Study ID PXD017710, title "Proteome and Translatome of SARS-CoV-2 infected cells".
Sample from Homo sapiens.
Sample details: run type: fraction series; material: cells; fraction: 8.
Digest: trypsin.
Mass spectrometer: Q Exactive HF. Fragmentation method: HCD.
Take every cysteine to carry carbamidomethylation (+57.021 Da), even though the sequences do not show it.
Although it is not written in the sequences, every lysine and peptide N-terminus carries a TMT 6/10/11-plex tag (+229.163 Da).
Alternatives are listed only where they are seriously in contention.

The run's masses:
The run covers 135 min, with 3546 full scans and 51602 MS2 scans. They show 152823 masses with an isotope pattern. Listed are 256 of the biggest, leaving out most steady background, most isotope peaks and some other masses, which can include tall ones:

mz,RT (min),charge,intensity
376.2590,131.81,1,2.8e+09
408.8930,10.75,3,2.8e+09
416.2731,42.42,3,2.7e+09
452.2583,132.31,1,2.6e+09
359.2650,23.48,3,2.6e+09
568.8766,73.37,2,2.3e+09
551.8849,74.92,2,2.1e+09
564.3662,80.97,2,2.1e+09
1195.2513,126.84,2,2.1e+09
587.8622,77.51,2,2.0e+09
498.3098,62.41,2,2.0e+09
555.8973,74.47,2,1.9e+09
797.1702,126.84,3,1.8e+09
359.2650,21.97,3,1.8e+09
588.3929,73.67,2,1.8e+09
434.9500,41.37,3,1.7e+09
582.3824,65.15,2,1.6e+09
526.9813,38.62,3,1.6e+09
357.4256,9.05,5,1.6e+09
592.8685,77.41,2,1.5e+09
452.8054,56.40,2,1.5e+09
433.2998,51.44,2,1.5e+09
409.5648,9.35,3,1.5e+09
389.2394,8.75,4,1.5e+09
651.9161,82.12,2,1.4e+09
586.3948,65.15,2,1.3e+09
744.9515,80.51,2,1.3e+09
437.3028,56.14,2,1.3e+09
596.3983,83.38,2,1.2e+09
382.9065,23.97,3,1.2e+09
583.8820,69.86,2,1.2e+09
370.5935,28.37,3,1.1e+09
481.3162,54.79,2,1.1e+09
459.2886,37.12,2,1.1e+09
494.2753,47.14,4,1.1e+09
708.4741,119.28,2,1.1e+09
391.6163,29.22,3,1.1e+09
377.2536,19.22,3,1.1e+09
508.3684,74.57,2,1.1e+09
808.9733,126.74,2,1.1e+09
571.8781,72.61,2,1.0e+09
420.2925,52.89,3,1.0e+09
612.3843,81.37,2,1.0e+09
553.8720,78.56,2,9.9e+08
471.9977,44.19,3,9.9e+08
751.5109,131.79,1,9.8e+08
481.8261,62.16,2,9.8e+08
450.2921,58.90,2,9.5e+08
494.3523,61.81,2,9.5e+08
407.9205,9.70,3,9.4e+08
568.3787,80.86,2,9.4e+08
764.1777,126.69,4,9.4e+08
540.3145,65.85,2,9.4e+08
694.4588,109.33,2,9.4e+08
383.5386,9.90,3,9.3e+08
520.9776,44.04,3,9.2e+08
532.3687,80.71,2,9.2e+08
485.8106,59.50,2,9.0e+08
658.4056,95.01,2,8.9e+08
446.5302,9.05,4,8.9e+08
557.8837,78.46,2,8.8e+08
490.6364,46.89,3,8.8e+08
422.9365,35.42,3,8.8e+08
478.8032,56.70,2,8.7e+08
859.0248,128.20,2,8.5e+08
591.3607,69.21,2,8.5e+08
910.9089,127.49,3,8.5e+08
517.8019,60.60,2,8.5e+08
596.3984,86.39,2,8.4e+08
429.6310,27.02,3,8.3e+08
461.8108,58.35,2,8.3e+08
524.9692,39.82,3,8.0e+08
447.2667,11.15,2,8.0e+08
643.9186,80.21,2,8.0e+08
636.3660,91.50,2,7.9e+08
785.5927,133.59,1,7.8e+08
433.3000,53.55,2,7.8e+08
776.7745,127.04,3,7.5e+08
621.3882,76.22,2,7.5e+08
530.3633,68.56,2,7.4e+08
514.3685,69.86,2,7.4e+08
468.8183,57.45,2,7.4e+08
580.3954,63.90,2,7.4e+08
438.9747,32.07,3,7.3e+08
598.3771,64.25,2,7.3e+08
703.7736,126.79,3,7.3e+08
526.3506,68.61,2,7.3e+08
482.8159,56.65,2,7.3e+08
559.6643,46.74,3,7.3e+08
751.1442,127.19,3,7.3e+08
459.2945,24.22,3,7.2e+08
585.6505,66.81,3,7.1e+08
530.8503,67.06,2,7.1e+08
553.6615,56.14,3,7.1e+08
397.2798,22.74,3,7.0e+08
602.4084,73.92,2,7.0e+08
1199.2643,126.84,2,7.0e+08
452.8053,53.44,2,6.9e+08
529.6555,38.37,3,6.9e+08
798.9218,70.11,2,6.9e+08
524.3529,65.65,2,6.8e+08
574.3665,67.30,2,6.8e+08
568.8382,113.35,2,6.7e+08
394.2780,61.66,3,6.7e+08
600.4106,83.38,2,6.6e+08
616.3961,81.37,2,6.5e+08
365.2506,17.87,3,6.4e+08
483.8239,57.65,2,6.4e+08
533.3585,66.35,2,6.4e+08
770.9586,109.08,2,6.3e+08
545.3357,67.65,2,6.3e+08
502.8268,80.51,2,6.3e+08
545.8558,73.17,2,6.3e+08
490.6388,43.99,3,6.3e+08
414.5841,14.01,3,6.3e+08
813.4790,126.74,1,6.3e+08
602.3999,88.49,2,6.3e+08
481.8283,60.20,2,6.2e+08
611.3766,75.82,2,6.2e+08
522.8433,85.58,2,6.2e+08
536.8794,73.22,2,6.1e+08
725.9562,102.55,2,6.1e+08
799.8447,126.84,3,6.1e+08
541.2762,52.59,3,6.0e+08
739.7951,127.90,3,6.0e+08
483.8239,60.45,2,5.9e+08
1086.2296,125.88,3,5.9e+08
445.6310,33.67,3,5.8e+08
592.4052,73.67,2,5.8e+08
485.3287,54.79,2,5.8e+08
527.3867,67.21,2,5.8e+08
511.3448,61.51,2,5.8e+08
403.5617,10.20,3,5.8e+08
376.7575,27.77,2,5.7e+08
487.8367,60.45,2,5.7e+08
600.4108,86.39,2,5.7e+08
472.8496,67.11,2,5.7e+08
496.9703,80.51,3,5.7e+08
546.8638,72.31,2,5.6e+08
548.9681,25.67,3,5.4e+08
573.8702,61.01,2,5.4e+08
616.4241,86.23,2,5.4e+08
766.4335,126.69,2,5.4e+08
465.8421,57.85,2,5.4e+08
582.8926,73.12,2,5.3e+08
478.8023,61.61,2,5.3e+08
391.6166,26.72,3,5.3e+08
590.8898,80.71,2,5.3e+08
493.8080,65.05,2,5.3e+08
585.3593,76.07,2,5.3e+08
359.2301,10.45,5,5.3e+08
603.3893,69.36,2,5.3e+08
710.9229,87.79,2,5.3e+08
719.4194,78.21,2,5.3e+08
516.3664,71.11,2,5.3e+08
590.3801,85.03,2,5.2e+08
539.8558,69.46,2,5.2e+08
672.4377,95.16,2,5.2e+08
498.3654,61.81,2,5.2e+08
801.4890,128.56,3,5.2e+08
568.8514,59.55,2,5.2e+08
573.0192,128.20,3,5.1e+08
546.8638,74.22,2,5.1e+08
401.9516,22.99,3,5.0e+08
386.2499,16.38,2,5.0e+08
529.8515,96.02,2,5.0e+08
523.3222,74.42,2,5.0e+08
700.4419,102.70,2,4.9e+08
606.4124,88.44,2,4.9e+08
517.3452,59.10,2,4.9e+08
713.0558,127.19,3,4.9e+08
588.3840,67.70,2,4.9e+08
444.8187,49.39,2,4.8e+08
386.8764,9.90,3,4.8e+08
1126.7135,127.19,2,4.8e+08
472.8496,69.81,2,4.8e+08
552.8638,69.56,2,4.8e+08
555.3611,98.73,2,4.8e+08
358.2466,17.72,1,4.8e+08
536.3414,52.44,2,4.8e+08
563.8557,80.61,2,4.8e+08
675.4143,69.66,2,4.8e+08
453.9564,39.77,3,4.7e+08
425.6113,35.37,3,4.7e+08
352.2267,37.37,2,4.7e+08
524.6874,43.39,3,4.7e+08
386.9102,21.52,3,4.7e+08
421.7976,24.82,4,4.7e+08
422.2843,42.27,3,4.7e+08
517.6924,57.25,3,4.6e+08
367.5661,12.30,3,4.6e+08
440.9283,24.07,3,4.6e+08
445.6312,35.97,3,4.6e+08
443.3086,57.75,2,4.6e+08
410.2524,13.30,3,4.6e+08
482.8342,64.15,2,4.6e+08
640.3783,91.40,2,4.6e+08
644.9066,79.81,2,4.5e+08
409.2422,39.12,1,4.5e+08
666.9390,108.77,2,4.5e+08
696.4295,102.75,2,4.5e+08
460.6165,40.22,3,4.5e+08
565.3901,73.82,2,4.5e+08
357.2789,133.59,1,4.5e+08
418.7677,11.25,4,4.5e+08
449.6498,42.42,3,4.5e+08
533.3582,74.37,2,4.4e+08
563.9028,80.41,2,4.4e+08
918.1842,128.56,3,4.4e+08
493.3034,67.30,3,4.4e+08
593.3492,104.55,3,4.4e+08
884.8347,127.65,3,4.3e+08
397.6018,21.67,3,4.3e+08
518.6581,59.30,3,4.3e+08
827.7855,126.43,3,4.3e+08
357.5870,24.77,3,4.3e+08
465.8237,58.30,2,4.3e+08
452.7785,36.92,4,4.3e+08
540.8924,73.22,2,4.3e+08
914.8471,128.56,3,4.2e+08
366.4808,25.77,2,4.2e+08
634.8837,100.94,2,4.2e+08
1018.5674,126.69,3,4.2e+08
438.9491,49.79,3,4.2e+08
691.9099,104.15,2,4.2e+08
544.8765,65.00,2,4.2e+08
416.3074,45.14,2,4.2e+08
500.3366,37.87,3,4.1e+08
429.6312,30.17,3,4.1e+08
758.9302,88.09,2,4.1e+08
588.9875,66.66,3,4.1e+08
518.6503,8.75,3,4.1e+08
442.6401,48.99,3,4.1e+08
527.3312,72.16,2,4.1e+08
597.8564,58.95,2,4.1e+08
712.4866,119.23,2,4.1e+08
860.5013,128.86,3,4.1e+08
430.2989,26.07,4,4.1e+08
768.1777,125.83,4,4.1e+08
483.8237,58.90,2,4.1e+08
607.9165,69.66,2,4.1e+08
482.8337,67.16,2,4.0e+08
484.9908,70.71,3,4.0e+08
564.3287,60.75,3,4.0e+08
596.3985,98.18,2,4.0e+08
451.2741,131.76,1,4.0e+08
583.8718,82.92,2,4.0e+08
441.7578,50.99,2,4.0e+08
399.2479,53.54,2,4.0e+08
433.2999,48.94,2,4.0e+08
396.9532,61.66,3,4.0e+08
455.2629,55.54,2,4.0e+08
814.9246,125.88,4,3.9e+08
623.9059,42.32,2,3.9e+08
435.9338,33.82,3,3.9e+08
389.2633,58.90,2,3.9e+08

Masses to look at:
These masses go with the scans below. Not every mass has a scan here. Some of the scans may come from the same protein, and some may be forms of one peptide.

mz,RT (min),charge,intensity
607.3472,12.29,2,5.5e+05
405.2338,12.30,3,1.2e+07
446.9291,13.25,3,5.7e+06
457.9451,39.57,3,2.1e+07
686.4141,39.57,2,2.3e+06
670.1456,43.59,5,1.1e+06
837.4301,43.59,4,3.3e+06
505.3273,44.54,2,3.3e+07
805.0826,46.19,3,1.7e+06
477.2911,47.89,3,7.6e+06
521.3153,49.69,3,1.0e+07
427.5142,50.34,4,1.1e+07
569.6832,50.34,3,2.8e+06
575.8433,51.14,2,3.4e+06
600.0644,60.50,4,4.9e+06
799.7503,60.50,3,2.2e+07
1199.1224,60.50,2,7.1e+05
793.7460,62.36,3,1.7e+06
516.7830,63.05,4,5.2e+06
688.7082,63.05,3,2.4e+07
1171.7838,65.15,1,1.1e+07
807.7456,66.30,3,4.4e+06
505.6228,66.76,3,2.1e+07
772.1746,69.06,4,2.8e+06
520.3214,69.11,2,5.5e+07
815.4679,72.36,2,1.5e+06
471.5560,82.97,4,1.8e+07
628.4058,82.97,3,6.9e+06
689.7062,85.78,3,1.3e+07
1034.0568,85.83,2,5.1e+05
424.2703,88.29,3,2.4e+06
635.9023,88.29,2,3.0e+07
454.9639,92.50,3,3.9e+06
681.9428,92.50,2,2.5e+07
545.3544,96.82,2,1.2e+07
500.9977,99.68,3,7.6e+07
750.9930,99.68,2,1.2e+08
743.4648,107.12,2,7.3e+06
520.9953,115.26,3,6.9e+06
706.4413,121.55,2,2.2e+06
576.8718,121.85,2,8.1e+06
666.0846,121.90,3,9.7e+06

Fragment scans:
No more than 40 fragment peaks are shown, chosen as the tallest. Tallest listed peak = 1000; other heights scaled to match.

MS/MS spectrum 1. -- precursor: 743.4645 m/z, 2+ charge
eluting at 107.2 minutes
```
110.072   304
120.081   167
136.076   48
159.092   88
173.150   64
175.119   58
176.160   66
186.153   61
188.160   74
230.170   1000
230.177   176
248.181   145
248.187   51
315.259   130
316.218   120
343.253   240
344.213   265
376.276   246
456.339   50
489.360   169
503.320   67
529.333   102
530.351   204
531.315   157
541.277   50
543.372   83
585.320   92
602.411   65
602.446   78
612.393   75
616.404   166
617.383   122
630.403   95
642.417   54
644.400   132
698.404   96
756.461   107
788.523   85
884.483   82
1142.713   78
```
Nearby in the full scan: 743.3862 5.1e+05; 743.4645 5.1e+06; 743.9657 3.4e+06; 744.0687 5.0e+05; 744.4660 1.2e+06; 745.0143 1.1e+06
Suggested sequence: NPGSLWILK
Assignment confidence: high
Source protein: Sideroflexin-4 (SFXN4, Q6P4A7)
Labelled peaks:
y1: 376.276
y2: 489.360
y3: 602.446
y4: 788.523
y8: 1142.713
b1: 344.213
b4: 585.320
b5: 698.404
b6: 884.483
a1: 316.218
internal-PGSLW: 541.277
imm W: 159.092
whole tag: 230.170

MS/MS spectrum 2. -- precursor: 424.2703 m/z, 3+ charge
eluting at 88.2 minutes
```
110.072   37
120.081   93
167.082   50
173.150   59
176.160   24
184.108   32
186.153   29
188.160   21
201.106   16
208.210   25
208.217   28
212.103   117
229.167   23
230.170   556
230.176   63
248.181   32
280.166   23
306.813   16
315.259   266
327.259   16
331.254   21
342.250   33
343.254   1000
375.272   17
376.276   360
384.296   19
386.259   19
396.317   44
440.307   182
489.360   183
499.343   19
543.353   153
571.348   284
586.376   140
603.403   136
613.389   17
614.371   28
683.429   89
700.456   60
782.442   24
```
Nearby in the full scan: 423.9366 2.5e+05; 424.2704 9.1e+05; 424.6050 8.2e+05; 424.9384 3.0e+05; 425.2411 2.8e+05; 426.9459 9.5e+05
Suggested sequence: LPMPNLK
Assignment confidence: high
Source protein: Methanethiol oxidase (SELENBP1, Q13228)
Labelled peaks:
y1: 376.276
y2: 489.360
y3: 603.403
y4: 700.456
b1: 343.254
b2: 440.307
b3: 571.348
b5: 782.442
y3-NH3: 586.376
y4-NH3: 683.429
a1: 315.259
a3: 543.353
internal-PN-CO: 184.108
internal-PN: 212.103
whole tag: 230.170

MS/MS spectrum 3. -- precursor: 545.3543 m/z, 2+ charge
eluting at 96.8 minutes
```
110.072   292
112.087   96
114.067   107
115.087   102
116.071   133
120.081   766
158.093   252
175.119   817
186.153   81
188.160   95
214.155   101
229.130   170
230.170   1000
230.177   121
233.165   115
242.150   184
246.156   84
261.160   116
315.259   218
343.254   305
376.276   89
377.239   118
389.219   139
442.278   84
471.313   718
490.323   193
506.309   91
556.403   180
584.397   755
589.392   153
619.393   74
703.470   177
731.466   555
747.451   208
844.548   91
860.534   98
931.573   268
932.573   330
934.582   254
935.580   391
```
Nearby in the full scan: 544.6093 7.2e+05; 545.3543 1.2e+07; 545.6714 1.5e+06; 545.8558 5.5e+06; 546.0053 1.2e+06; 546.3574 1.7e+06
Suggested sequence: IQLFLAR
Assignment confidence: high
Source protein: THO complex subunit 1 (THOC1, Q96FV9)
Labelled peaks:
y1: 175.119
y2: 246.156
y4: 506.309
y5: 619.393
y6: 747.451
b1: 343.254
b2: 471.313
b3: 584.397
b4: 731.466
b5: 844.548
y1-NH3: 158.093
y2-NH3: 229.130
a1: 315.259
a3: 556.403
a4: 703.470
internal-QL-CO: 214.155
internal-LF-CO: 233.165
internal-QL: 242.150
internal-LF: 261.160
internal-QLF: 389.219
imm R-NH3: 112.087
imm F: 120.081
whole tag: 230.170

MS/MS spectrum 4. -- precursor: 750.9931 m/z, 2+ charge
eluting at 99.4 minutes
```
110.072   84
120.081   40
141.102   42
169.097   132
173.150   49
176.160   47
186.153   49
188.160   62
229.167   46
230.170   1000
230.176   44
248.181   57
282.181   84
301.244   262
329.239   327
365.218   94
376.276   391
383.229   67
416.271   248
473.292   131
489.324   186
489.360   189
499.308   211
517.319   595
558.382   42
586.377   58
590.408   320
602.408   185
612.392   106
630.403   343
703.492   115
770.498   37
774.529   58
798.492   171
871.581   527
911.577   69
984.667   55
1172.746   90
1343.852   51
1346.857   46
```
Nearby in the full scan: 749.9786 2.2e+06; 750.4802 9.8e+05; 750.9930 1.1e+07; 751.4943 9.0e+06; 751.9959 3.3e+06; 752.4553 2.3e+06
Suggested sequence: VSTLPAITLK
Assignment confidence: high
Source protein: Cathepsin D (CTSD, P07339)
Labelled peaks:
y1: 376.276
y2: 489.360
y3: 590.408
y4: 703.492
y5: 774.529
y6: 871.581
y7: 984.667
y9: 1172.746
b1: 329.239
b2: 416.271
b3: 517.319
b4: 630.403
b6: 798.492
b7: 911.577
b3-H2O: 499.308
b4-H2O: 612.392
a1: 301.244
a3: 489.324
a4: 602.408
a6: 770.498
internal-PA-CO: 141.102
internal-PA: 169.097
internal-LPA: 282.181
internal-TLPA: 383.229
whole tag: 230.170

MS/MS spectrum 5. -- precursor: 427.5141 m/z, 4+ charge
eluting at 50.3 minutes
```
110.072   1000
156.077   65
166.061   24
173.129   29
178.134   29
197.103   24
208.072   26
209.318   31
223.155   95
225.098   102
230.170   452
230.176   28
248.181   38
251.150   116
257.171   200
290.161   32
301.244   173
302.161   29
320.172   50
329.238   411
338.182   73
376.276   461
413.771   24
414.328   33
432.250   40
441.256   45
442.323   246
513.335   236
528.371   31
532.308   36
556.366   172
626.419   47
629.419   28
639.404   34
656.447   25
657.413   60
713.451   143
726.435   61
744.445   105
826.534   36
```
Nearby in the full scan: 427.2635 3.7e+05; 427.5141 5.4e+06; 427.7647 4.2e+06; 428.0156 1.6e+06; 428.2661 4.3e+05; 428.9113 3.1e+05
Suggested sequence: VINTSHLSIHK
Assignment confidence: high
Source protein: Calpain-5 (CAPN5, O15484)
Labelled peaks:
y1: 376.276
y2: 513.335
y2^2: 257.171
y3: 626.419
y4: 713.451
y5: 826.534
y5^2: 413.771
b1: 329.238
b2: 442.323
b3: 556.366
b4: 657.413
b5: 744.445
b6^2: 441.256
b4-H2O: 639.404
b5-H2O: 726.435
b6-H2O^2: 432.250
b8-H2O^2: 532.308
a1: 301.244
a2: 414.328
a3: 528.371
a4: 629.419
internal-SH-CO: 197.103
internal-HL-CO: 223.155
internal-SH: 225.098
internal-HL: 251.150
internal-SHL-H2O: 320.172
internal-SHL: 338.182
imm H: 110.072
whole tag: 230.170

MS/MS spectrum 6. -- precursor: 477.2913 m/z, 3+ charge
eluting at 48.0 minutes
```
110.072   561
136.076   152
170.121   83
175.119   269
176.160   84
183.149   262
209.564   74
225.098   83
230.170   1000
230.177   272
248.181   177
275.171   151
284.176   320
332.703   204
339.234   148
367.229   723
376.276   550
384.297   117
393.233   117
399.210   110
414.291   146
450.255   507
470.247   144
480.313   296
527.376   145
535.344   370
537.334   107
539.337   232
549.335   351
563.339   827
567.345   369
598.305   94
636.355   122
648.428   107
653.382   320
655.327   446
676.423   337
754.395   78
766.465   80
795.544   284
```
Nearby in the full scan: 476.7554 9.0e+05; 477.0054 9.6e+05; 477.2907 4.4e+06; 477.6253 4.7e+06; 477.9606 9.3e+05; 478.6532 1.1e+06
Suggested sequence: HLSPLNYK
Assignment confidence: high
Source protein: Mechanosensitive cation channel TMEM63A (TMEM63A, O94886)
Labelled peaks:
y1: 376.276
y2: 539.337
y3: 653.382
y4: 766.465
b1: 367.229
b2: 480.313
b3: 567.345
b3^2: 284.176
b4^2: 332.703
y3-NH3: 636.355
b3-H2O: 549.335
b3-H2O^2: 275.171
a1: 339.234
imm H: 110.072
imm Y: 136.076
whole tag: 230.170
Likely interfering peptide: YGLLVGGAASHR (3+), giving y1 175.119, y3 399.210, b2 450.255, y4 470.247, b3 563.339, y6 598.305, y7 655.327, b4 676.423, y8 754.395

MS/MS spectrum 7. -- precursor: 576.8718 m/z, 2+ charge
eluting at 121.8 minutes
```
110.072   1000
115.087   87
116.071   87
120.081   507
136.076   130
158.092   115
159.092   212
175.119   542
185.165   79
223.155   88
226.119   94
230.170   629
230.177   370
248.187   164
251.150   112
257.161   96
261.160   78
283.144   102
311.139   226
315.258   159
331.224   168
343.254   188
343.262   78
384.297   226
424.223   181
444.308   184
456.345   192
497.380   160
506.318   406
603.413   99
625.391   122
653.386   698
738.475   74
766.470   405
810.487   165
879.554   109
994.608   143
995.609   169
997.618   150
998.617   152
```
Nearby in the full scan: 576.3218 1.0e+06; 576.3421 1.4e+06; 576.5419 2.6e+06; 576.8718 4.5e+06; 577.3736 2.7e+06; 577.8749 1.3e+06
Suggested sequence: IYFLLVR
Assignment confidence: high
Source protein: Vacuolar protein sorting-associated protein 26A (VPS26A, O75436) (or a close relative)
Labelled peaks:
y1: 175.119
y6: 810.487
b1: 343.254
b2: 506.318
b3: 653.386
b4: 766.470
b5: 879.554
y1-NH3: 158.092
y2-NH3: 257.161
a1: 315.258
a3: 625.391
a4: 738.475
internal-FL: 261.160
internal-YF-CO: 283.144
internal-YF: 311.139
internal-YFL: 424.223
imm F: 120.081
imm Y: 136.076
whole tag: 230.170

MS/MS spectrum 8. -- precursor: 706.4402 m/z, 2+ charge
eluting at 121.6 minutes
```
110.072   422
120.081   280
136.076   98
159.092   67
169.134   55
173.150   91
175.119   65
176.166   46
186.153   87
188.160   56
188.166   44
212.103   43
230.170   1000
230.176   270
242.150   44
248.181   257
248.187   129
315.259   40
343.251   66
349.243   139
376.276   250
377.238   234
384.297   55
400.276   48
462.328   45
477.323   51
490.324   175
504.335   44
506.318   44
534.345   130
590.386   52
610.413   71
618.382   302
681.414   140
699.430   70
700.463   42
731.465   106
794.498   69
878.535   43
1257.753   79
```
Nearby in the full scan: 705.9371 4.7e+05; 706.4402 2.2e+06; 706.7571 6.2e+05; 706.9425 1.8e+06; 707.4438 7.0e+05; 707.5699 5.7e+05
Suggested sequence: FLQLFGTK
Assignment confidence: high
Source protein: E3 ubiquitin-protein ligase TRIM47 (TRIM47, Q96LD4)
Labelled peaks:
y1: 376.276
y2: 477.323
y3: 534.345
y4: 681.414
y5: 794.498
b1: 377.238
b2: 490.324
b3: 618.382
b4: 731.465
b5: 878.535
a1: 349.243
a2: 462.328
a3: 590.386
imm F: 120.081
whole tag: 230.170

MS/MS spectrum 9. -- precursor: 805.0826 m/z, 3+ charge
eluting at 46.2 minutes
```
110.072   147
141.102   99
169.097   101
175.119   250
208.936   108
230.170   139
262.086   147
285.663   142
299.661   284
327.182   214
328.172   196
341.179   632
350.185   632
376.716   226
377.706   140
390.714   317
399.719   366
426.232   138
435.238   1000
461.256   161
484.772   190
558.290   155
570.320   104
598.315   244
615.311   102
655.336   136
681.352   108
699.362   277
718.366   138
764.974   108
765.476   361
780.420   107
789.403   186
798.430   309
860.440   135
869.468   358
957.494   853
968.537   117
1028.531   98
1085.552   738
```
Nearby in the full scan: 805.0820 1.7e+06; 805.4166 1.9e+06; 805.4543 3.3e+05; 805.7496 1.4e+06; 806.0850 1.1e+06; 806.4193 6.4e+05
Suggested sequence: SGSHTVAVM(ox)NVGAPAAGMNAAVR
Assignment confidence: high
Source protein: ATP-dependent 6-phosphofructokinase, muscle type (PFKM, P08237)
Labelled peaks:
y1: 175.119
y7: 718.366
y8: 789.403
y9: 860.440
y10: 957.494
y11: 1028.531
y12: 1085.552
b3: 461.256
b4: 598.315
b4^2: 299.661
b5: 699.362
b5^2: 350.185
b6: 798.430
b6^2: 399.719
b7: 869.468
b7^2: 435.238
b8: 968.537
b8^2: 484.772
b9^2: 558.290
b10^2: 615.311
b5-H2O: 681.352
b5-H2O^2: 341.179
b6-H2O: 780.420
b6-H2O^2: 390.714
b7-H2O^2: 426.232
a4: 570.320
internal-AP-CO: 141.102
internal-AP: 169.097
internal-M(ox)N: 262.086
imm H: 110.072
whole tag: 230.170

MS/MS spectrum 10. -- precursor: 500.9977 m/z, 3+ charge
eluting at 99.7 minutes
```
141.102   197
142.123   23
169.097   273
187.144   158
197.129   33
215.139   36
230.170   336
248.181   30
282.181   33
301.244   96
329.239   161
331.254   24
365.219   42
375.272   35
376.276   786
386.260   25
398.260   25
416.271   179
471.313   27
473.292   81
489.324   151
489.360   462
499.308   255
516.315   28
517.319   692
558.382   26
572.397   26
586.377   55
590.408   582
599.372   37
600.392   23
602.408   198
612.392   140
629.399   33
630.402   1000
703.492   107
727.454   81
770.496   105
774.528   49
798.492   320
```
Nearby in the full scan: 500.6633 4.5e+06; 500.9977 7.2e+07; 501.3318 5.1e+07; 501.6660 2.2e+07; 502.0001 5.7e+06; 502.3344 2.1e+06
Same neutral mass as scan 4, at another charge and at about the same time. Shared peaks include scan 4's b3, b4, b6, y1, y2, y3, y4 and y5.
Suggested sequence: VSTLPAITLK
Assignment confidence: high
Source protein: Cathepsin D (CTSD, P07339)
Labelled peaks:
y1: 376.276
y2: 489.360
y3: 590.408
y4: 703.492
y5: 774.528
b1: 329.239
b2: 416.271
b3: 517.319
b4: 630.402
b5: 727.454
b6: 798.492
y3-H2O: 572.397
b2-H2O: 398.260
b3-H2O: 499.308
b4-H2O: 612.392
a1: 301.244
a3: 489.324
a4: 602.408
a6: 770.496
internal-PA-CO: 141.102
internal-PA: 169.097
internal-TL-CO: 187.144
internal-TL-H2O: 197.129
internal-TL: 215.139
internal-LPA: 282.181
whole tag: 230.170

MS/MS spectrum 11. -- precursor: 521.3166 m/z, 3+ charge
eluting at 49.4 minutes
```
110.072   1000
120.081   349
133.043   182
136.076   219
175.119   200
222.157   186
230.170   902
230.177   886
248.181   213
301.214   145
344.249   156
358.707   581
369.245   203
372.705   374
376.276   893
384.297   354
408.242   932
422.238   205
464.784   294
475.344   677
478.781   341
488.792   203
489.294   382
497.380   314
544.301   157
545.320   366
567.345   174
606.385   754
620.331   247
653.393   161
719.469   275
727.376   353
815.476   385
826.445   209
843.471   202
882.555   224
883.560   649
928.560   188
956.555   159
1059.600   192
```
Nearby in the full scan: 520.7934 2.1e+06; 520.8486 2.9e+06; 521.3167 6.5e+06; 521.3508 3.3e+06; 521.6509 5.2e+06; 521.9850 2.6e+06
Suggested sequence: RPTCVIMVK
Assignment confidence: high
Source protein: H/ACA ribonucleoprotein complex subunit 2 (NHP2, Q9NX24)
Labelled peaks:
y1: 376.276
y2: 475.344
y3: 606.385
y4: 719.469
b4^2: 372.705
b5: 843.471
b5^2: 422.238
b6: 956.555
b6^2: 478.781
b7^2: 544.301
b3-NH3: 567.345
b4-NH3: 727.376
b5-NH3: 826.445
a5: 815.476
a6: 928.560
imm C(cam): 133.043
whole tag: 230.170

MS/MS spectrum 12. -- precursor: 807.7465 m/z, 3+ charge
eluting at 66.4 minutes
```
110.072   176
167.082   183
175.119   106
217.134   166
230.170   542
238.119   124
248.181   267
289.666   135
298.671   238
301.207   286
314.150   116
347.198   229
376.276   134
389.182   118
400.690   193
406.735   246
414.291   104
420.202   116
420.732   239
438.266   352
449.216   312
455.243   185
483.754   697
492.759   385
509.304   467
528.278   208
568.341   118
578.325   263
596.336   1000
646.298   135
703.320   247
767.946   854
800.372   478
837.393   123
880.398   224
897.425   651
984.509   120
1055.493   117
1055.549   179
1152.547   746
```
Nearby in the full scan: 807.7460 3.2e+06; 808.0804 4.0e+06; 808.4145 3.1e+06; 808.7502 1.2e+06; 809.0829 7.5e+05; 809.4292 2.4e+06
Suggested sequence: AHASPFSGALTPSAPPGPEMNR
Assignment confidence: high
Source protein: Protein transport protein Sec16A (SEC16A, O15027)
Labelled peaks:
y1: 175.119
y3: 420.202
y5: 646.298
y6: 703.320
y7: 800.372
y7^2: 400.690
y8: 897.425
y8^2: 449.216
y10: 1055.493
y11: 1152.547
b1: 301.207
b2: 438.266
b3: 509.304
b4: 596.336
b4^2: 298.671
b5^2: 347.198
b6^2: 420.732
b8: 984.509
b8^2: 492.759
b9: 1055.549
b9^2: 528.278
y8-NH3: 880.398
b4-H2O: 578.325
b4-H2O^2: 289.666
b7-H2O^2: 455.243
b8-H2O^2: 483.754
a4: 568.341
internal-PFSG: 389.182
imm H: 110.072
whole tag: 230.170

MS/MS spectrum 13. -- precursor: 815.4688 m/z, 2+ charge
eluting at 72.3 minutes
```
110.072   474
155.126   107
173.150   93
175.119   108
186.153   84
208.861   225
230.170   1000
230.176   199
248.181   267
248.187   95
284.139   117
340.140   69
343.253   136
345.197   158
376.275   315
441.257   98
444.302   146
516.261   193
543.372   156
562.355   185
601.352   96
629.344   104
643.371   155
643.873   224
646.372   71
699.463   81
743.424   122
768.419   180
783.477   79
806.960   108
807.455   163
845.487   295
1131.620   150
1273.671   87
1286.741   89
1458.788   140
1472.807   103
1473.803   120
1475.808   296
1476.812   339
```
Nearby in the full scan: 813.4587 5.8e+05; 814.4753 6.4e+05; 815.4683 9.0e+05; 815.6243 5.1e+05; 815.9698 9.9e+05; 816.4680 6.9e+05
Suggested sequence: DGNLRPWWK
Assignment confidence: high
Source protein: Endothelin-converting enzyme 1 (ECE1, P42892)
Labelled peaks:
y1: 376.275
y2: 562.355
y4: 845.487
y8^2: 643.371
b1: 345.197
b3: 516.261
b4: 629.344
b5-NH3: 768.419
a4: 601.352
precursor-NH3^2: 806.960
internal-GNLR: 441.257
whole tag: 230.170
y8^2 isotope: 643.873
precursor-NH3^2 isotope: 807.455

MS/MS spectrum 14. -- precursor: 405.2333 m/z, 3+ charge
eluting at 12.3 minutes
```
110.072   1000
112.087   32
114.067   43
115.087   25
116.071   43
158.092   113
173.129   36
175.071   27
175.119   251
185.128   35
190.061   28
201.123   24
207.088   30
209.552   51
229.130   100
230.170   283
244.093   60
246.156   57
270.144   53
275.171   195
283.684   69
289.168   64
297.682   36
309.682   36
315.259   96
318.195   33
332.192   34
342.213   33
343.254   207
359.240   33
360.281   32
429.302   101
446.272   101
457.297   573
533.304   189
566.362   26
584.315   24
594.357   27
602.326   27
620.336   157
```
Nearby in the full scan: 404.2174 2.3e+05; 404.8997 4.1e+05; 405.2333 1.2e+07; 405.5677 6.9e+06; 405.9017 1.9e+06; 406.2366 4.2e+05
Suggested sequence: INHSSSLAR
Assignment confidence: high
Source protein: Protein furry homolog-like (FRYL, O94915)
Labelled peaks:
y1: 175.119
y2: 246.156
y3: 359.240
y4: 446.272
y5: 533.304
y6: 620.336
b1: 343.254
b2: 457.297
b3: 594.357
b3^2: 297.682
y1-NH3: 158.092
y2-NH3: 229.130
y3-NH3: 342.213
y6-H2O: 602.326
b3-NH3^2: 289.168
b4-H2O^2: 332.192
a1: 315.259
a2: 429.302
a3: 566.362
internal-SL-CO: 173.129
internal-SS: 175.071
internal-LA: 185.128
internal-SL: 201.123
imm H: 110.072
imm R-NH3: 112.087
whole tag: 230.170

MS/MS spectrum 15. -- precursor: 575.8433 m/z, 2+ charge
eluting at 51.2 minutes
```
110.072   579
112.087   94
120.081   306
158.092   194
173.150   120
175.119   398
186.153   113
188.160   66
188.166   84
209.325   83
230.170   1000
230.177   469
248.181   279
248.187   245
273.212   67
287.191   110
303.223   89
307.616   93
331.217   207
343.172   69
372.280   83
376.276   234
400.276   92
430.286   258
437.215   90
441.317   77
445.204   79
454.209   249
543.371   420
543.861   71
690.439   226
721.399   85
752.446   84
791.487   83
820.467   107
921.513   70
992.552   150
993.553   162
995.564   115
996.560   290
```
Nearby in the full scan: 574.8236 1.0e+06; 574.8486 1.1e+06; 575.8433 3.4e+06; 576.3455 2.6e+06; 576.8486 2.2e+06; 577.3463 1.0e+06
Suggested sequence: TVLFTNAR
Assignment confidence: high
Source protein: Exosome RNA helicase MTR4 (MTREX, P42285)
Labelled peaks:
y1: 175.119
y6: 721.399
y7: 820.467
b1: 331.217
b2: 430.286
b3: 543.371
b4: 690.439
b5: 791.487
y1-NH3: 158.092
y3-NH3: 343.172
a1: 303.223
imm R-NH3: 112.087
imm F: 120.081
whole tag: 230.170

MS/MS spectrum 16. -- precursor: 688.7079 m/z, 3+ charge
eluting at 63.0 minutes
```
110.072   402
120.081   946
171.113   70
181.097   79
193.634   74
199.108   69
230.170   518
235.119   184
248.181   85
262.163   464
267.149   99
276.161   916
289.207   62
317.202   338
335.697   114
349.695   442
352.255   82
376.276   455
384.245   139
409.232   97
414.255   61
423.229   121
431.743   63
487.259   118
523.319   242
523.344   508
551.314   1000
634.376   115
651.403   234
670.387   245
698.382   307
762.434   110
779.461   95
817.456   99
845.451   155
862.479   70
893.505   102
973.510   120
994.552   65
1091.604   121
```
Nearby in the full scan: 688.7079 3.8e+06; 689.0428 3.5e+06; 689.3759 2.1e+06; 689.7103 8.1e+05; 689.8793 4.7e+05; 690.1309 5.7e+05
Suggested sequence: SPHFFQPTNQQFK
Assignment confidence: high
Source protein: THO complex subunit 1 (THOC1, Q96FV9)
Labelled peaks:
y1: 376.276
y2: 523.344
y3: 651.403
y4: 779.461
y5: 893.505
y6: 994.552
y7: 1091.604
b1: 317.202
b2: 414.255
b3: 551.314
b3^2: 276.161
b4: 698.382
b4^2: 349.695
b5: 845.451
b5^2: 423.229
b6: 973.510
b6^2: 487.259
y3-NH3: 634.376
y4-NH3: 762.434
a1: 289.207
a3: 523.319
a4: 670.387
a5: 817.456
internal-PT-CO: 171.113
internal-PT-H2O: 181.097
internal-PT: 199.108
internal-PH: 235.119
imm H: 110.072
imm F: 120.081
whole tag: 230.170

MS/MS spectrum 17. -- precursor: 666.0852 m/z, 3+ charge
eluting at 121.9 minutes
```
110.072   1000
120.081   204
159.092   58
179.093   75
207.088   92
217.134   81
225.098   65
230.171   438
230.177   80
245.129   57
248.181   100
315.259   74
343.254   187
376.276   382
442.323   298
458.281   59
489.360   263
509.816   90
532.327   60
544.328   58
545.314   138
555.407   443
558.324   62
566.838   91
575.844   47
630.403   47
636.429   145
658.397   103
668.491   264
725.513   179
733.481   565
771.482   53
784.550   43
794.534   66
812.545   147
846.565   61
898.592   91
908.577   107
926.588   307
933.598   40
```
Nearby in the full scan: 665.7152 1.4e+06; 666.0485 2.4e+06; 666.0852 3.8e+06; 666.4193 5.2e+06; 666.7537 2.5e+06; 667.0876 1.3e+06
Suggested sequence: LVLIGSNHSLPFLK
Assignment confidence: high
Source protein: Protein transport protein Sec16A (SEC16A, O15027)
Labelled peaks:
y1: 376.276
y2: 489.360
y3: 636.429
y4: 733.481
y5: 846.565
y6: 933.598
b1: 343.254
b2: 442.323
b3: 555.407
b4: 668.491
b5: 725.513
b6: 812.545
b7: 926.588
b8^2: 532.327
b9^2: 575.844
b6-H2O: 794.534
b7-H2O: 908.577
b9-H2O^2: 566.838
a1: 315.259
a6: 784.550
a7: 898.592
internal-HS-H2O: 207.088
internal-PF-CO: 217.134
internal-HS: 225.098
internal-PF: 245.129
imm H: 110.072
imm F: 120.081
whole tag: 230.171

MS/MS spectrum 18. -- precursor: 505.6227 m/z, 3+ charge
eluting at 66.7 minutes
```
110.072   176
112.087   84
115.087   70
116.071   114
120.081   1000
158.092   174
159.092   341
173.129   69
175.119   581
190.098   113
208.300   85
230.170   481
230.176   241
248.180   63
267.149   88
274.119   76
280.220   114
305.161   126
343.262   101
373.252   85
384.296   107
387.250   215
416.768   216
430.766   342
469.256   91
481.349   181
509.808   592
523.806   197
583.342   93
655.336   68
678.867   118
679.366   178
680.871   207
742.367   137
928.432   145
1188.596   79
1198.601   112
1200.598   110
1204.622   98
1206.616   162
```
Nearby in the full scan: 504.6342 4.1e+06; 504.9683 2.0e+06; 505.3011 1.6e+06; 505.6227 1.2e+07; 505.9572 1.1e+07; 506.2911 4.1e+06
Suggested sequence: KGESWFFR
Assignment confidence: high
Source protein: Protein transport protein Sec16A (SEC16A, O15027)
Labelled peaks:
y1: 175.119
y3: 469.256
y4: 655.336
y5: 742.367
y7: 928.432
b3^2: 387.250
b4^2: 430.766
b5^2: 523.806
y1-NH3: 158.092
y2-NH3: 305.161
internal-SW: 274.119
imm R-NH3: 112.087
imm F: 120.081
imm W: 159.092
whole tag: 230.170

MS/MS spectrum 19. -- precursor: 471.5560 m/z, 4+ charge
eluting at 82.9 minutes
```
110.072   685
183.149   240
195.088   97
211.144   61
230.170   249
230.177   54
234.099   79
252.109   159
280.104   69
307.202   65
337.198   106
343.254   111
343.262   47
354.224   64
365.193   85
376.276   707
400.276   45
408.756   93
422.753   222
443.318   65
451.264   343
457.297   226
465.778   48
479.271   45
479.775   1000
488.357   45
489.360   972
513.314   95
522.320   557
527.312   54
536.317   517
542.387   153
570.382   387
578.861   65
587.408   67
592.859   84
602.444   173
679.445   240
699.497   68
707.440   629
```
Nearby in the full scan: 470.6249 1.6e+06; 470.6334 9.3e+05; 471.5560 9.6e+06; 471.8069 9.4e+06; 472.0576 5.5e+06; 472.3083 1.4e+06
Suggested sequence: GIGIHHGGLLPILK
Assignment confidence: high
Source protein: Exosome RNA helicase MTR4 (MTREX, P42285)
Labelled peaks:
y1: 376.276
y2: 489.360
y3: 602.444
y4: 699.497
b2: 400.276
b3: 457.297
b4: 570.382
b5: 707.440
b5^2: 354.224
b6^2: 422.753
b7^2: 451.264
b8^2: 479.775
b9^2: 536.317
b10^2: 592.859
b9-H2O^2: 527.312
a4: 542.387
a5: 679.445
internal-LP-CO: 183.149
internal-HG: 195.088
internal-LP: 211.144
internal-HGG: 252.109
internal-HGGL: 365.193
imm H: 110.072
whole tag: 230.170

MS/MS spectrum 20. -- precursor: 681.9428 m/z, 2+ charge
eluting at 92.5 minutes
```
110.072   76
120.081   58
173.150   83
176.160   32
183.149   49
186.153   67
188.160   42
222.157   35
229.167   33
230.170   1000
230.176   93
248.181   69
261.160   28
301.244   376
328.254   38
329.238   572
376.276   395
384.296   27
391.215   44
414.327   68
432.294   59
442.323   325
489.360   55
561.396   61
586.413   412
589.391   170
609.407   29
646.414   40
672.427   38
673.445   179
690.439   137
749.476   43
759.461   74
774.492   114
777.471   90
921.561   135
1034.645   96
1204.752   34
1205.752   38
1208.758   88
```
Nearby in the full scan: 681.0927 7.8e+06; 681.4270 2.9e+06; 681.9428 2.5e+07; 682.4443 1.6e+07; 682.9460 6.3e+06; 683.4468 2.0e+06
Suggested sequence: VIFTSPIK
Assignment confidence: high
Source protein: Exosome RNA helicase MTR4 (MTREX, P42285)
Labelled peaks:
y1: 376.276
y2: 489.360
y3: 586.413
y4: 673.445
y5: 774.492
y6: 921.561
y7: 1034.645
b1: 329.238
b2: 442.323
b3: 589.391
b4: 690.439
b5: 777.471
b4-H2O: 672.427
b5-H2O: 759.461
a1: 301.244
a2: 414.327
a3: 561.396
a5: 749.476
internal-IF: 261.160
imm F: 120.081
whole tag: 230.170

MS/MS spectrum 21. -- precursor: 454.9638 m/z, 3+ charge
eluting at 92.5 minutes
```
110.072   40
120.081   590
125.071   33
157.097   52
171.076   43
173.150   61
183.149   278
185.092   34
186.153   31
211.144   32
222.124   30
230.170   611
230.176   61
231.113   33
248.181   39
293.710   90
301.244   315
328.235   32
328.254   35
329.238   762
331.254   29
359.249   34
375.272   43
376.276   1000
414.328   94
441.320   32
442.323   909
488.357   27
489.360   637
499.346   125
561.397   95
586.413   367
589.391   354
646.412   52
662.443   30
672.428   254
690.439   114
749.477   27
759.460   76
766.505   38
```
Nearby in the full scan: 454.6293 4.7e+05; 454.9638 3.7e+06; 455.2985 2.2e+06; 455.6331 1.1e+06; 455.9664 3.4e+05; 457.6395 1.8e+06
Same neutral mass as scan 20, at another charge and at about the same time. Recurring here: scan 20's b1, b2, b3, b4, y1, y2 and y3.
Suggested sequence: VIFTSPIK
Assignment confidence: high
Source protein: Exosome RNA helicase MTR4 (MTREX, P42285)
Labelled peaks:
y1: 376.276
y2: 489.360
y3: 586.413
y3^2: 293.710
b1: 329.238
b2: 442.323
b3: 589.391
b4: 690.439
y1-NH3: 359.249
b4-H2O: 672.428
b5-H2O: 759.460
a1: 301.244
a2: 414.328
a3: 561.397
a4: 662.443
internal-SP-CO: 157.097
internal-PI-CO: 183.149
internal-SP: 185.092
internal-PI: 211.144
imm F: 120.081
whole tag: 230.170

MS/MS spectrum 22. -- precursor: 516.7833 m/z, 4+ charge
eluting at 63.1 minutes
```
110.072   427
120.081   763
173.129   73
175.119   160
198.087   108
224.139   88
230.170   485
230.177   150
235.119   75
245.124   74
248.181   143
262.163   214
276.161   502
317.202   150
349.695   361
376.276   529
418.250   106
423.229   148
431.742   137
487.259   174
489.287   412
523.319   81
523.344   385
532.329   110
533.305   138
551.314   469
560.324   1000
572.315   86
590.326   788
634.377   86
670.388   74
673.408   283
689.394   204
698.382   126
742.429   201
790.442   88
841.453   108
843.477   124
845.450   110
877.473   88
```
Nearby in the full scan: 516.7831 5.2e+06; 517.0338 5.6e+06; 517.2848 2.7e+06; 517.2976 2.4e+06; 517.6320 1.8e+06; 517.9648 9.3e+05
The same neutral mass as scan 16, at another charge and at about the same time. Shared peaks include that scan's b3^2, b4, b4^2, b5, b5^2, b6^2, y1 and y2.
Suggested sequence: SPHFFQPTNQQFK
Assignment confidence: high
Source protein: THO complex subunit 1 (THOC1, Q96FV9)
Labelled peaks:
y1: 376.276
y2: 523.344
b1: 317.202
b3: 551.314
b3^2: 276.161
b4: 698.382
b4^2: 349.695
b5: 845.450
b5^2: 423.229
b6^2: 487.259
y3-NH3: 634.377
b3-H2O: 533.305
a3: 523.319
a4: 670.388
internal-PH: 235.119
imm H: 110.072
imm F: 120.081
whole tag: 230.170

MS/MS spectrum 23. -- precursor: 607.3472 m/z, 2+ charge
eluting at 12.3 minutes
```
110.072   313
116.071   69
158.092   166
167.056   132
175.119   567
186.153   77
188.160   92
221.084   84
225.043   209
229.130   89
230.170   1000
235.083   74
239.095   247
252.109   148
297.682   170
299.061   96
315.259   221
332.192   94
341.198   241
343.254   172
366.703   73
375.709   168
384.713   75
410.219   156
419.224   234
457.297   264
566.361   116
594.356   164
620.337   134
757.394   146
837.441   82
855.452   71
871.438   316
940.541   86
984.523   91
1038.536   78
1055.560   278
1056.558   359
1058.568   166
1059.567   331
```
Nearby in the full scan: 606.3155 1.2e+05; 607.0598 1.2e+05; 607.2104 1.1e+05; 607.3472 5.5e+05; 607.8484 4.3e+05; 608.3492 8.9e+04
Same neutral mass as scan 14, at another charge and at about the same time. Recurring here: that scan's b1, b2, b3, y1 and y6.
Suggested sequence: INHSSSLAR
Assignment confidence: high
Source protein: Protein furry homolog-like (FRYL, O94915)
Labelled peaks:
y1: 175.119
y6: 620.337
y7: 757.394
y8: 871.438
b1: 343.254
b2: 457.297
b3: 594.356
b4^2: 341.198
b5^2: 384.713
b6: 855.452
y1-NH3: 158.092
y2-NH3: 229.130
b4-H2O^2: 332.192
b5-H2O^2: 375.709
b6-H2O: 837.441
b6-H2O^2: 419.224
a1: 315.259
a3: 566.361
internal-NH: 252.109
imm H: 110.072
whole tag: 230.170

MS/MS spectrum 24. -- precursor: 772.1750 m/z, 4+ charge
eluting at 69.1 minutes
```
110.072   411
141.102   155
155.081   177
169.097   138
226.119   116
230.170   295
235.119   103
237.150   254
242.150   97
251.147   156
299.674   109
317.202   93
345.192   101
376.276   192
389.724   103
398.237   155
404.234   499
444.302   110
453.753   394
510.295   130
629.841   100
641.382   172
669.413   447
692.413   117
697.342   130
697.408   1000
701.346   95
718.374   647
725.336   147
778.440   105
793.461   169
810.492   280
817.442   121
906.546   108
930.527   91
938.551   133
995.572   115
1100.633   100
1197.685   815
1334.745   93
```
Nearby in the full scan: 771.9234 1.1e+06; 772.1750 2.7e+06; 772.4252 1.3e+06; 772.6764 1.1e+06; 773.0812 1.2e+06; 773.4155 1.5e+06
Suggested sequence: SSPPVLQGPAPAGFSQHPGLLVPHTHAR via the M+1 peak
Assignment confidence: fairly high
Source protein: Protein transport protein Sec16A (SEC16A, O15027)
Labelled peaks:
y6: 718.374
y7: 817.442
y8: 930.527
y10: 1100.633
y11: 1197.685
y12: 1334.745
b1: 317.202
b2: 404.234
b5: 697.408
b6: 810.492
b7: 938.551
b8: 995.572
y6-NH3: 701.346
a5: 669.413
internal-PA-CO: 141.102
internal-GP: 155.081
internal-PA: 169.097
internal-GPA: 226.119
internal-HP: 235.119
internal-LQ: 242.150
internal-VLQG: 398.237
imm H: 110.072
whole tag: 230.170

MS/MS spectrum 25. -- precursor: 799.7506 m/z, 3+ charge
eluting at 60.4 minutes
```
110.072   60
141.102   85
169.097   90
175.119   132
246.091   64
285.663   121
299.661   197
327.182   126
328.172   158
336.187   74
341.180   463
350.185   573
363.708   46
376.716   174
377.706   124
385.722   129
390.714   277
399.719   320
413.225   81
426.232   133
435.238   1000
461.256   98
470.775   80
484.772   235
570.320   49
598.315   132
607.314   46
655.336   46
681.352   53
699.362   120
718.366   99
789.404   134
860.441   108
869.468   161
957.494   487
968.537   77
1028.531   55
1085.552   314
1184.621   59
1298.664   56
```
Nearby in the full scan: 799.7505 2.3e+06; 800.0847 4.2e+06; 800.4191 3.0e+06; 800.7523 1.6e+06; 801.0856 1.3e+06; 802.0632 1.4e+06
Compared with scan 9, this peptide measures about 16.00 Da lighter. Shared peaks include scan 9's b8^2, y1, y7, y8, y9, y10, y11 and y12. Shifted by that mass, divided by the ion's charge: that scan's b10^2 to 607.314.
Suggested sequence: SGSHTVAVMNVGAPAAGMNAAVR
Assignment confidence: high
Source protein: ATP-dependent 6-phosphofructokinase, muscle type (PFKM, P08237)
Labelled peaks:
y1: 175.119
y7: 718.366
y8: 789.404
y9: 860.441
y10: 957.494
y11: 1028.531
y12: 1085.552
y13: 1184.621
y14: 1298.664
b3: 461.256
b4: 598.315
b4^2: 299.661
b5: 699.362
b5^2: 350.185
b6^2: 399.719
b7: 869.468
b7^2: 435.238
b8: 968.537
b8^2: 484.772
b10^2: 607.314
b5-H2O: 681.352
b5-H2O^2: 341.180
b6-H2O^2: 390.714
b7-H2O^2: 426.232
a4: 570.320
internal-AP-CO: 141.102
internal-AP: 169.097
internal-MN: 246.091
imm H: 110.072

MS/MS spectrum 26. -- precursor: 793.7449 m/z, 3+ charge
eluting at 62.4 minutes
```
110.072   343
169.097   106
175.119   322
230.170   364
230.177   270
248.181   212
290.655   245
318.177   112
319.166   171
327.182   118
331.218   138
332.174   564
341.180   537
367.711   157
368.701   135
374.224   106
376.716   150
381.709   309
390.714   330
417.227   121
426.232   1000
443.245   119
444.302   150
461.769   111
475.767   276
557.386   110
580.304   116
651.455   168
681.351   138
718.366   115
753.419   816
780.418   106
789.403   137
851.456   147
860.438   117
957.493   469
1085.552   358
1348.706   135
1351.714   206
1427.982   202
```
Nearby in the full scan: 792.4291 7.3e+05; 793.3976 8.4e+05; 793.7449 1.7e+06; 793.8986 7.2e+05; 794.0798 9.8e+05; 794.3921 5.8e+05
Compared with scan 25, this peptide measures about 18.02 Da lighter. The peaks in common include that scan's y1, y7, y8, y9, y10 and y12. Moved by the same mass, divided by the ion's charge: scan 25's b3 to 443.245, b4 to 580.304, b4^2 to 290.655, b5 to 681.351, b5^2 to 341.180.
Suggested sequence: SGS(-h2o)HTVAVMNVGAPAAGMNAAVR
Assignment confidence: medium
Other contenders: S(-h2o)GSHTVAVMNVGAPAAGMNAAVR [very low]
The doubt is over which residue is modified.
Source protein: ATP-dependent 6-phosphofructokinase, muscle type (PFKM, P08237)
Labelled peaks (first sequence):
y1: 175.119
y7: 718.366
y8: 789.403
y9: 860.438
y10: 957.493
y12: 1085.552
b2: 374.224
b3: 443.245
b4: 580.304
b4^2: 290.655
b5: 681.351
b5^2: 341.180
b6: 780.418
b6^2: 390.714
b7: 851.456
b7^2: 426.232
b8^2: 475.767
b5-H2O^2: 332.174
b6-H2O^2: 381.709
b7-H2O^2: 417.227
internal-AP: 169.097
imm H: 110.072
whole tag: 230.170

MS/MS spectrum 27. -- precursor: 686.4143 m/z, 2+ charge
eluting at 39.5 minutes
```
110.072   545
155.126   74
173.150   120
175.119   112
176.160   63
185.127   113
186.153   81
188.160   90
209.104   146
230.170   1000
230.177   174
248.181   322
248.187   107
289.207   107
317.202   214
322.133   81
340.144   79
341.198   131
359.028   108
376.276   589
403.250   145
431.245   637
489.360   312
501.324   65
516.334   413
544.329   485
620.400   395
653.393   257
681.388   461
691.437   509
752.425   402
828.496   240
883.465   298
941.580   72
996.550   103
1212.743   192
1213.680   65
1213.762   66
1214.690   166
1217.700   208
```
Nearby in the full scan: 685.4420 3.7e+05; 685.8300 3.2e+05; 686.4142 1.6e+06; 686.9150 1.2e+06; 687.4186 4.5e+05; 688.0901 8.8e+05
Suggested sequence: SNLHAMIK
Assignment confidence: high
Source protein: Pre-mRNA-processing factor 40 homolog A (PRPF40A, O75400)
Labelled peaks:
y1: 376.276
y2: 489.360
y3: 620.400
y4: 691.437
y5: 828.496
y6: 941.580
b1: 317.202
b2: 431.245
b3: 544.329
b4: 681.388
b4^2: 341.198
b5: 752.425
b6: 883.465
b7: 996.550
a1: 289.207
a2: 403.250
a3: 516.334
a4: 653.393
internal-HA: 209.104
internal-HAM: 340.144
imm H: 110.072
whole tag: 230.170

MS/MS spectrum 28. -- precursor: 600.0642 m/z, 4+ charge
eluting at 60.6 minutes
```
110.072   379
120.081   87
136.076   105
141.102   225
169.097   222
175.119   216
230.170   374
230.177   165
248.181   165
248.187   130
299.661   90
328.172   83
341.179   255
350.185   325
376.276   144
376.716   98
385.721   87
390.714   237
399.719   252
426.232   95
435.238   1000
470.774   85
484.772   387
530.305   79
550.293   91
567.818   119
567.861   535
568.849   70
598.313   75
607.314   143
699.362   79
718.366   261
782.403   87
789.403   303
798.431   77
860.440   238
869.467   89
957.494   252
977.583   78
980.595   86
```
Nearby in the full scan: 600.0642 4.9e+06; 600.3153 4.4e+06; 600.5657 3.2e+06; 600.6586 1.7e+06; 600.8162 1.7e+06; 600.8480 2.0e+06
The same neutral mass as scan 25, in a different charge state and at about the same time. The peaks in common include scan 25's b7^2, b8^2, b10^2, y1, y7, y8, y9 and y10.
Suggested sequence: SGSHTVAVMNVGAPAAGMNAAVR
Assignment confidence: high
Source protein: ATP-dependent 6-phosphofructokinase, muscle type (PFKM, P08237)
Labelled peaks:
y1: 175.119
y5: 530.305
y7: 718.366
y8: 789.403
y9: 860.440
y10: 957.494
b4: 598.313
b4^2: 299.661
b5: 699.362
b5^2: 350.185
b6: 798.431
b6^2: 399.719
b7: 869.467
b7^2: 435.238
b8^2: 484.772
b9^2: 550.293
b10^2: 607.314
b5-H2O^2: 341.179
b6-H2O^2: 390.714
b7-H2O^2: 426.232
internal-AP-CO: 141.102
internal-AP: 169.097
imm H: 110.072
whole tag: 230.170

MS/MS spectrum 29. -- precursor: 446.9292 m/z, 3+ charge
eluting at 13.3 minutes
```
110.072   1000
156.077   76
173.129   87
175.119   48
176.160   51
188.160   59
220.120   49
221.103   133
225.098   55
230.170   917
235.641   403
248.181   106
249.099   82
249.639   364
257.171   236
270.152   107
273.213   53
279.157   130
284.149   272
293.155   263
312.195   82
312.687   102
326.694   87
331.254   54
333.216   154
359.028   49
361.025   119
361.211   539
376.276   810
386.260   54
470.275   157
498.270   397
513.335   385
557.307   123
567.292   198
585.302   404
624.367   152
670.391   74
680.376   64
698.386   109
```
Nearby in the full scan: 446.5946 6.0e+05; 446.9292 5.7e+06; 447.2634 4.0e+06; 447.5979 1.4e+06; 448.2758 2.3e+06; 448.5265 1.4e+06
Suggested sequence: MHSLQHK
Assignment confidence: high
Source protein: Calpain-5 (CAPN5, O15484)
Labelled peaks:
y1: 376.276
y2: 513.335
y2^2: 257.171
b1: 361.211
b2: 498.270
b2^2: 249.639
b3: 585.302
b3^2: 293.155
b4: 698.386
y3-NH3: 624.367
y3-NH3^2: 312.687
b3-H2O: 567.292
b3-H2O^2: 284.149
b4-H2O: 680.376
a1: 333.216
a2: 470.275
a3: 557.307
a4: 670.391
internal-HS: 225.098
imm H: 110.072
whole tag: 230.170

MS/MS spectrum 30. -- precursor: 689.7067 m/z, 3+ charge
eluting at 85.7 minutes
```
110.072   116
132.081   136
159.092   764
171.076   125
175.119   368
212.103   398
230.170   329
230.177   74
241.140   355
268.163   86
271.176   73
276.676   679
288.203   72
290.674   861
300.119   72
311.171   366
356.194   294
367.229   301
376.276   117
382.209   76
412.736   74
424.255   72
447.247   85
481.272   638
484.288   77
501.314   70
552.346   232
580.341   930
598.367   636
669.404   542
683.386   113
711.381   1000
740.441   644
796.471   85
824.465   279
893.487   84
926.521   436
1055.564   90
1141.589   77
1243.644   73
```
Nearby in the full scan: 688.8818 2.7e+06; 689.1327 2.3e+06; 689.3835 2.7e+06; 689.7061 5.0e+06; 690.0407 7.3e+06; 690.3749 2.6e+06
Suggested sequence: HNVMISTEWAAPNVLR
Assignment confidence: high
Source protein: Methanethiol oxidase (SELENBP1, Q13228)
Labelled peaks:
y1: 175.119
y2: 288.203
y4: 501.314
y5: 598.367
y6: 669.404
y7: 740.441
y8: 926.521
y9: 1055.564
y11: 1243.644
b1: 367.229
b2: 481.272
b2^2: 241.140
b3: 580.341
b3^2: 290.674
b4: 711.381
b4^2: 356.194
b5: 824.465
b5^2: 412.736
b8: 1141.589
y2-NH3: 271.176
y4-NH3: 484.288
b6-H2O: 893.487
b6-H2O^2: 447.247
a3: 552.346
a4: 683.386
a5: 796.471
internal-PN: 212.103
internal-PNV: 311.171
internal-APNV: 382.209
internal-PNVL: 424.255
imm H: 110.072
imm W: 159.092
whole tag: 230.170

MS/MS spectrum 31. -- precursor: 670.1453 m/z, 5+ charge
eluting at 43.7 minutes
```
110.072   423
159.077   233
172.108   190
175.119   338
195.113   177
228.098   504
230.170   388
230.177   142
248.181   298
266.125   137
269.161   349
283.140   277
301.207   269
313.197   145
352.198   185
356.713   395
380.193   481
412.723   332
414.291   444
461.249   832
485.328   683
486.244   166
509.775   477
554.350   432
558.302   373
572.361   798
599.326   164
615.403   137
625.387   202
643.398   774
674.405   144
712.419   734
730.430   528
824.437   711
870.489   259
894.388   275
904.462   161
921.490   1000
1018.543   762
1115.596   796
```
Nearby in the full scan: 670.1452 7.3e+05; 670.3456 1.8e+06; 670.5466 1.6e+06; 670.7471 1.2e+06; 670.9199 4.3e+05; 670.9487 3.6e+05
Suggested sequence: AIASASASASGPCVHQQPPGQPPPPQLSSHR
Assignment confidence: fairly high
Source protein: UDP-galactose translocator (SLC35A2, P78381)
Labelled peaks:
y1: 175.119
y4: 486.244
y5: 599.326
y7: 824.437
y7^2: 412.723
y8: 921.490
y8^2: 461.249
y9: 1018.543
y9^2: 509.775
y10: 1115.596
y10^2: 558.302
b1: 301.207
b2: 414.291
b3: 485.328
b4: 572.361
b5: 643.398
b6: 730.430
y8-NH3: 904.462
b4-H2O: 554.350
b5-H2O: 625.387
b6-H2O: 712.419
b8-H2O: 870.489
a5: 615.403
internal-AS: 159.077
internal-PP: 195.113
internal-HQ: 266.125
internal-PGQ: 283.140
internal-QPPG: 380.193
imm H: 110.072
whole tag: 230.170

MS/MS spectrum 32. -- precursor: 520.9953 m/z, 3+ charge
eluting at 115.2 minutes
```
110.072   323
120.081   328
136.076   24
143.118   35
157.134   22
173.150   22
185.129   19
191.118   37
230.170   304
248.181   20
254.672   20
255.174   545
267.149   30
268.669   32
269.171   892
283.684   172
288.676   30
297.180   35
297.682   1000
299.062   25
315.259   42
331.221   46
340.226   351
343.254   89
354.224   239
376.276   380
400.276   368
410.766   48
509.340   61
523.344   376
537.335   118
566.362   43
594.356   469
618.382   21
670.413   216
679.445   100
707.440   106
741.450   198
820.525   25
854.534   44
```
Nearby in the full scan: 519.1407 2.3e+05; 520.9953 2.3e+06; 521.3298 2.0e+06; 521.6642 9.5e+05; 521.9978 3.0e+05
Suggested sequence: LGHGLLAFFK
Assignment confidence: high
Source protein: Calpain-5 (CAPN5, O15484)
Labelled peaks:
y1: 376.276
y2: 523.344
y3: 670.413
y4: 741.450
y5: 854.534
b1: 343.254
b2: 400.276
b3: 537.335
b3^2: 269.171
b4: 594.356
b4^2: 297.682
b5: 707.440
b5^2: 354.224
b6: 820.525
b6^2: 410.766
b4-H2O^2: 288.676
a1: 315.259
a3: 509.340
a4: 566.362
a5: 679.445
internal-LA-CO: 157.134
internal-LA: 185.129
imm H: 110.072
imm F: 120.081
whole tag: 230.170

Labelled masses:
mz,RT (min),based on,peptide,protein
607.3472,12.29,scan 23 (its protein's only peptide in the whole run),INHSSSLAR,FRYL (rests on one peptide)
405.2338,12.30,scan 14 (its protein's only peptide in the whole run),INHSSSLAR,FRYL (rests on one peptide)
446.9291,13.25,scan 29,MHSLQHK,CAPN5
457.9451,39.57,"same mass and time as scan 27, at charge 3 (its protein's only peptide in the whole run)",SNLHAMIK,PRPF40A (rests on one peptide)
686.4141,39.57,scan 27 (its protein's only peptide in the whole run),SNLHAMIK,PRPF40A (rests on one peptide)
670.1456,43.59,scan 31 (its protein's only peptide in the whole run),AIASASASASGPCVHQQPPGQPPPPQLSSHR,SLC35A2 (rests on one peptide)
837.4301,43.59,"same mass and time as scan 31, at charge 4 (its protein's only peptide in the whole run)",AIASASASASGPCVHQQPPGQPPPPQLSSHR,SLC35A2 (rests on one peptide)
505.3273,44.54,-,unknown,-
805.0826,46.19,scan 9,SGSHTVAVM(ox)NVGAPAAGMNAAVR,PFKM
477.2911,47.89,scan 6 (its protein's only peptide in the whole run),HLSPLNYK,TMEM63A (rests on one peptide)
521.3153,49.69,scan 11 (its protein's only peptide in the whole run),RPTCVIMVK,NHP2 (rests on one peptide)
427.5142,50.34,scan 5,VINTSHLSIHK,CAPN5
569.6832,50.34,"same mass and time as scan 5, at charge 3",VINTSHLSIHK,CAPN5
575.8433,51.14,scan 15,TVLFTNAR,MTREX
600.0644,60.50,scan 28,SGSHTVAVMNVGAPAAGMNAAVR,PFKM
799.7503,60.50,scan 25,SGSHTVAVMNVGAPAAGMNAAVR,PFKM
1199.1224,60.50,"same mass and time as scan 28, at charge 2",SGSHTVAVMNVGAPAAGMNAAVR,PFKM
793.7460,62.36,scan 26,SGS(-h2o)HTVAVMNVGAPAAGMNAAVR (site uncertain),PFKM
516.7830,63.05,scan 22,SPHFFQPTNQQFK,THOC1
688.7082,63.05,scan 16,SPHFFQPTNQQFK,THOC1
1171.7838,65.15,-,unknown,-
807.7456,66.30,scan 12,AHASPFSGALTPSAPPGPEMNR,SEC16A
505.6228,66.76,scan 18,KGESWFFR,SEC16A
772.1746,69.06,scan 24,SSPPVLQGPAPAGFSQHPGLLVPHTHAR via the M+1 peak,SEC16A
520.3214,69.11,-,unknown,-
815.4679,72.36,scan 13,DGNLRPWWK,ECE1
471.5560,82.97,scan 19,GIGIHHGGLLPILK,MTREX
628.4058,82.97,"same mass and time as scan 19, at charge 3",GIGIHHGGLLPILK,MTREX
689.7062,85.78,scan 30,HNVMISTEWAAPNVLR,SELENBP1
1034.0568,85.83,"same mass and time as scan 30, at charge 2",HNVMISTEWAAPNVLR,SELENBP1
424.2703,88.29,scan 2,LPMPNLK,SELENBP1
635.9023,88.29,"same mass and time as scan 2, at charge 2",LPMPNLK,SELENBP1
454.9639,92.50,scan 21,VIFTSPIK,MTREX
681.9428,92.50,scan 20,VIFTSPIK,MTREX
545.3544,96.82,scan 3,IQLFLAR,THOC1
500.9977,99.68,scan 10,VSTLPAITLK,CTSD
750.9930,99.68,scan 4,VSTLPAITLK,CTSD
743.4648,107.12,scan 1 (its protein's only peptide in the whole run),NPGSLWILK,SFXN4 (rests on one peptide)
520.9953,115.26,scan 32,LGHGLLAFFK,CAPN5
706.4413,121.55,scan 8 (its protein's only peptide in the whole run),FLQLFGTK,TRIM47 (rests on one peptide)
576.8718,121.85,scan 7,IYFLLVR,VPS26A (or a close relative)
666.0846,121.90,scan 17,LVLIGSNHSLPFLK,SEC16A

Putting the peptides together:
- Scans 2 and 30: 2 peptides of Methanethiol oxidase (SELENBP1, Q13228). These scans cover residues 63-69 and 196-211 of its 472 residues.
- Scans 3, 16 and 22: 2 peptides of THO complex subunit 1 (THOC1, Q96FV9). These scans cover residues 159-165 and 504-516 of its 657 residues.
- Scans 5, 29 and 32: 3 peptides of Calpain-5 (CAPN5, O15484). These scans cover residues 264-273, 342-352 and 439-445 of its 640 residues.
- Scans 12, 17, 18 and 24: 4 peptides of Protein transport protein Sec16A (SEC16A, O15027). These scans cover residues 73-100, 119-140, 1760-1773 and 2104-2111 of its 2357 residues.
- Scans 15, 19, 20 and 21: 3 peptides of Exosome RNA helicase MTR4 (MTREX, P42285). These scans cover residues 185-192, 451-464 and 495-502 of its 1042 residues.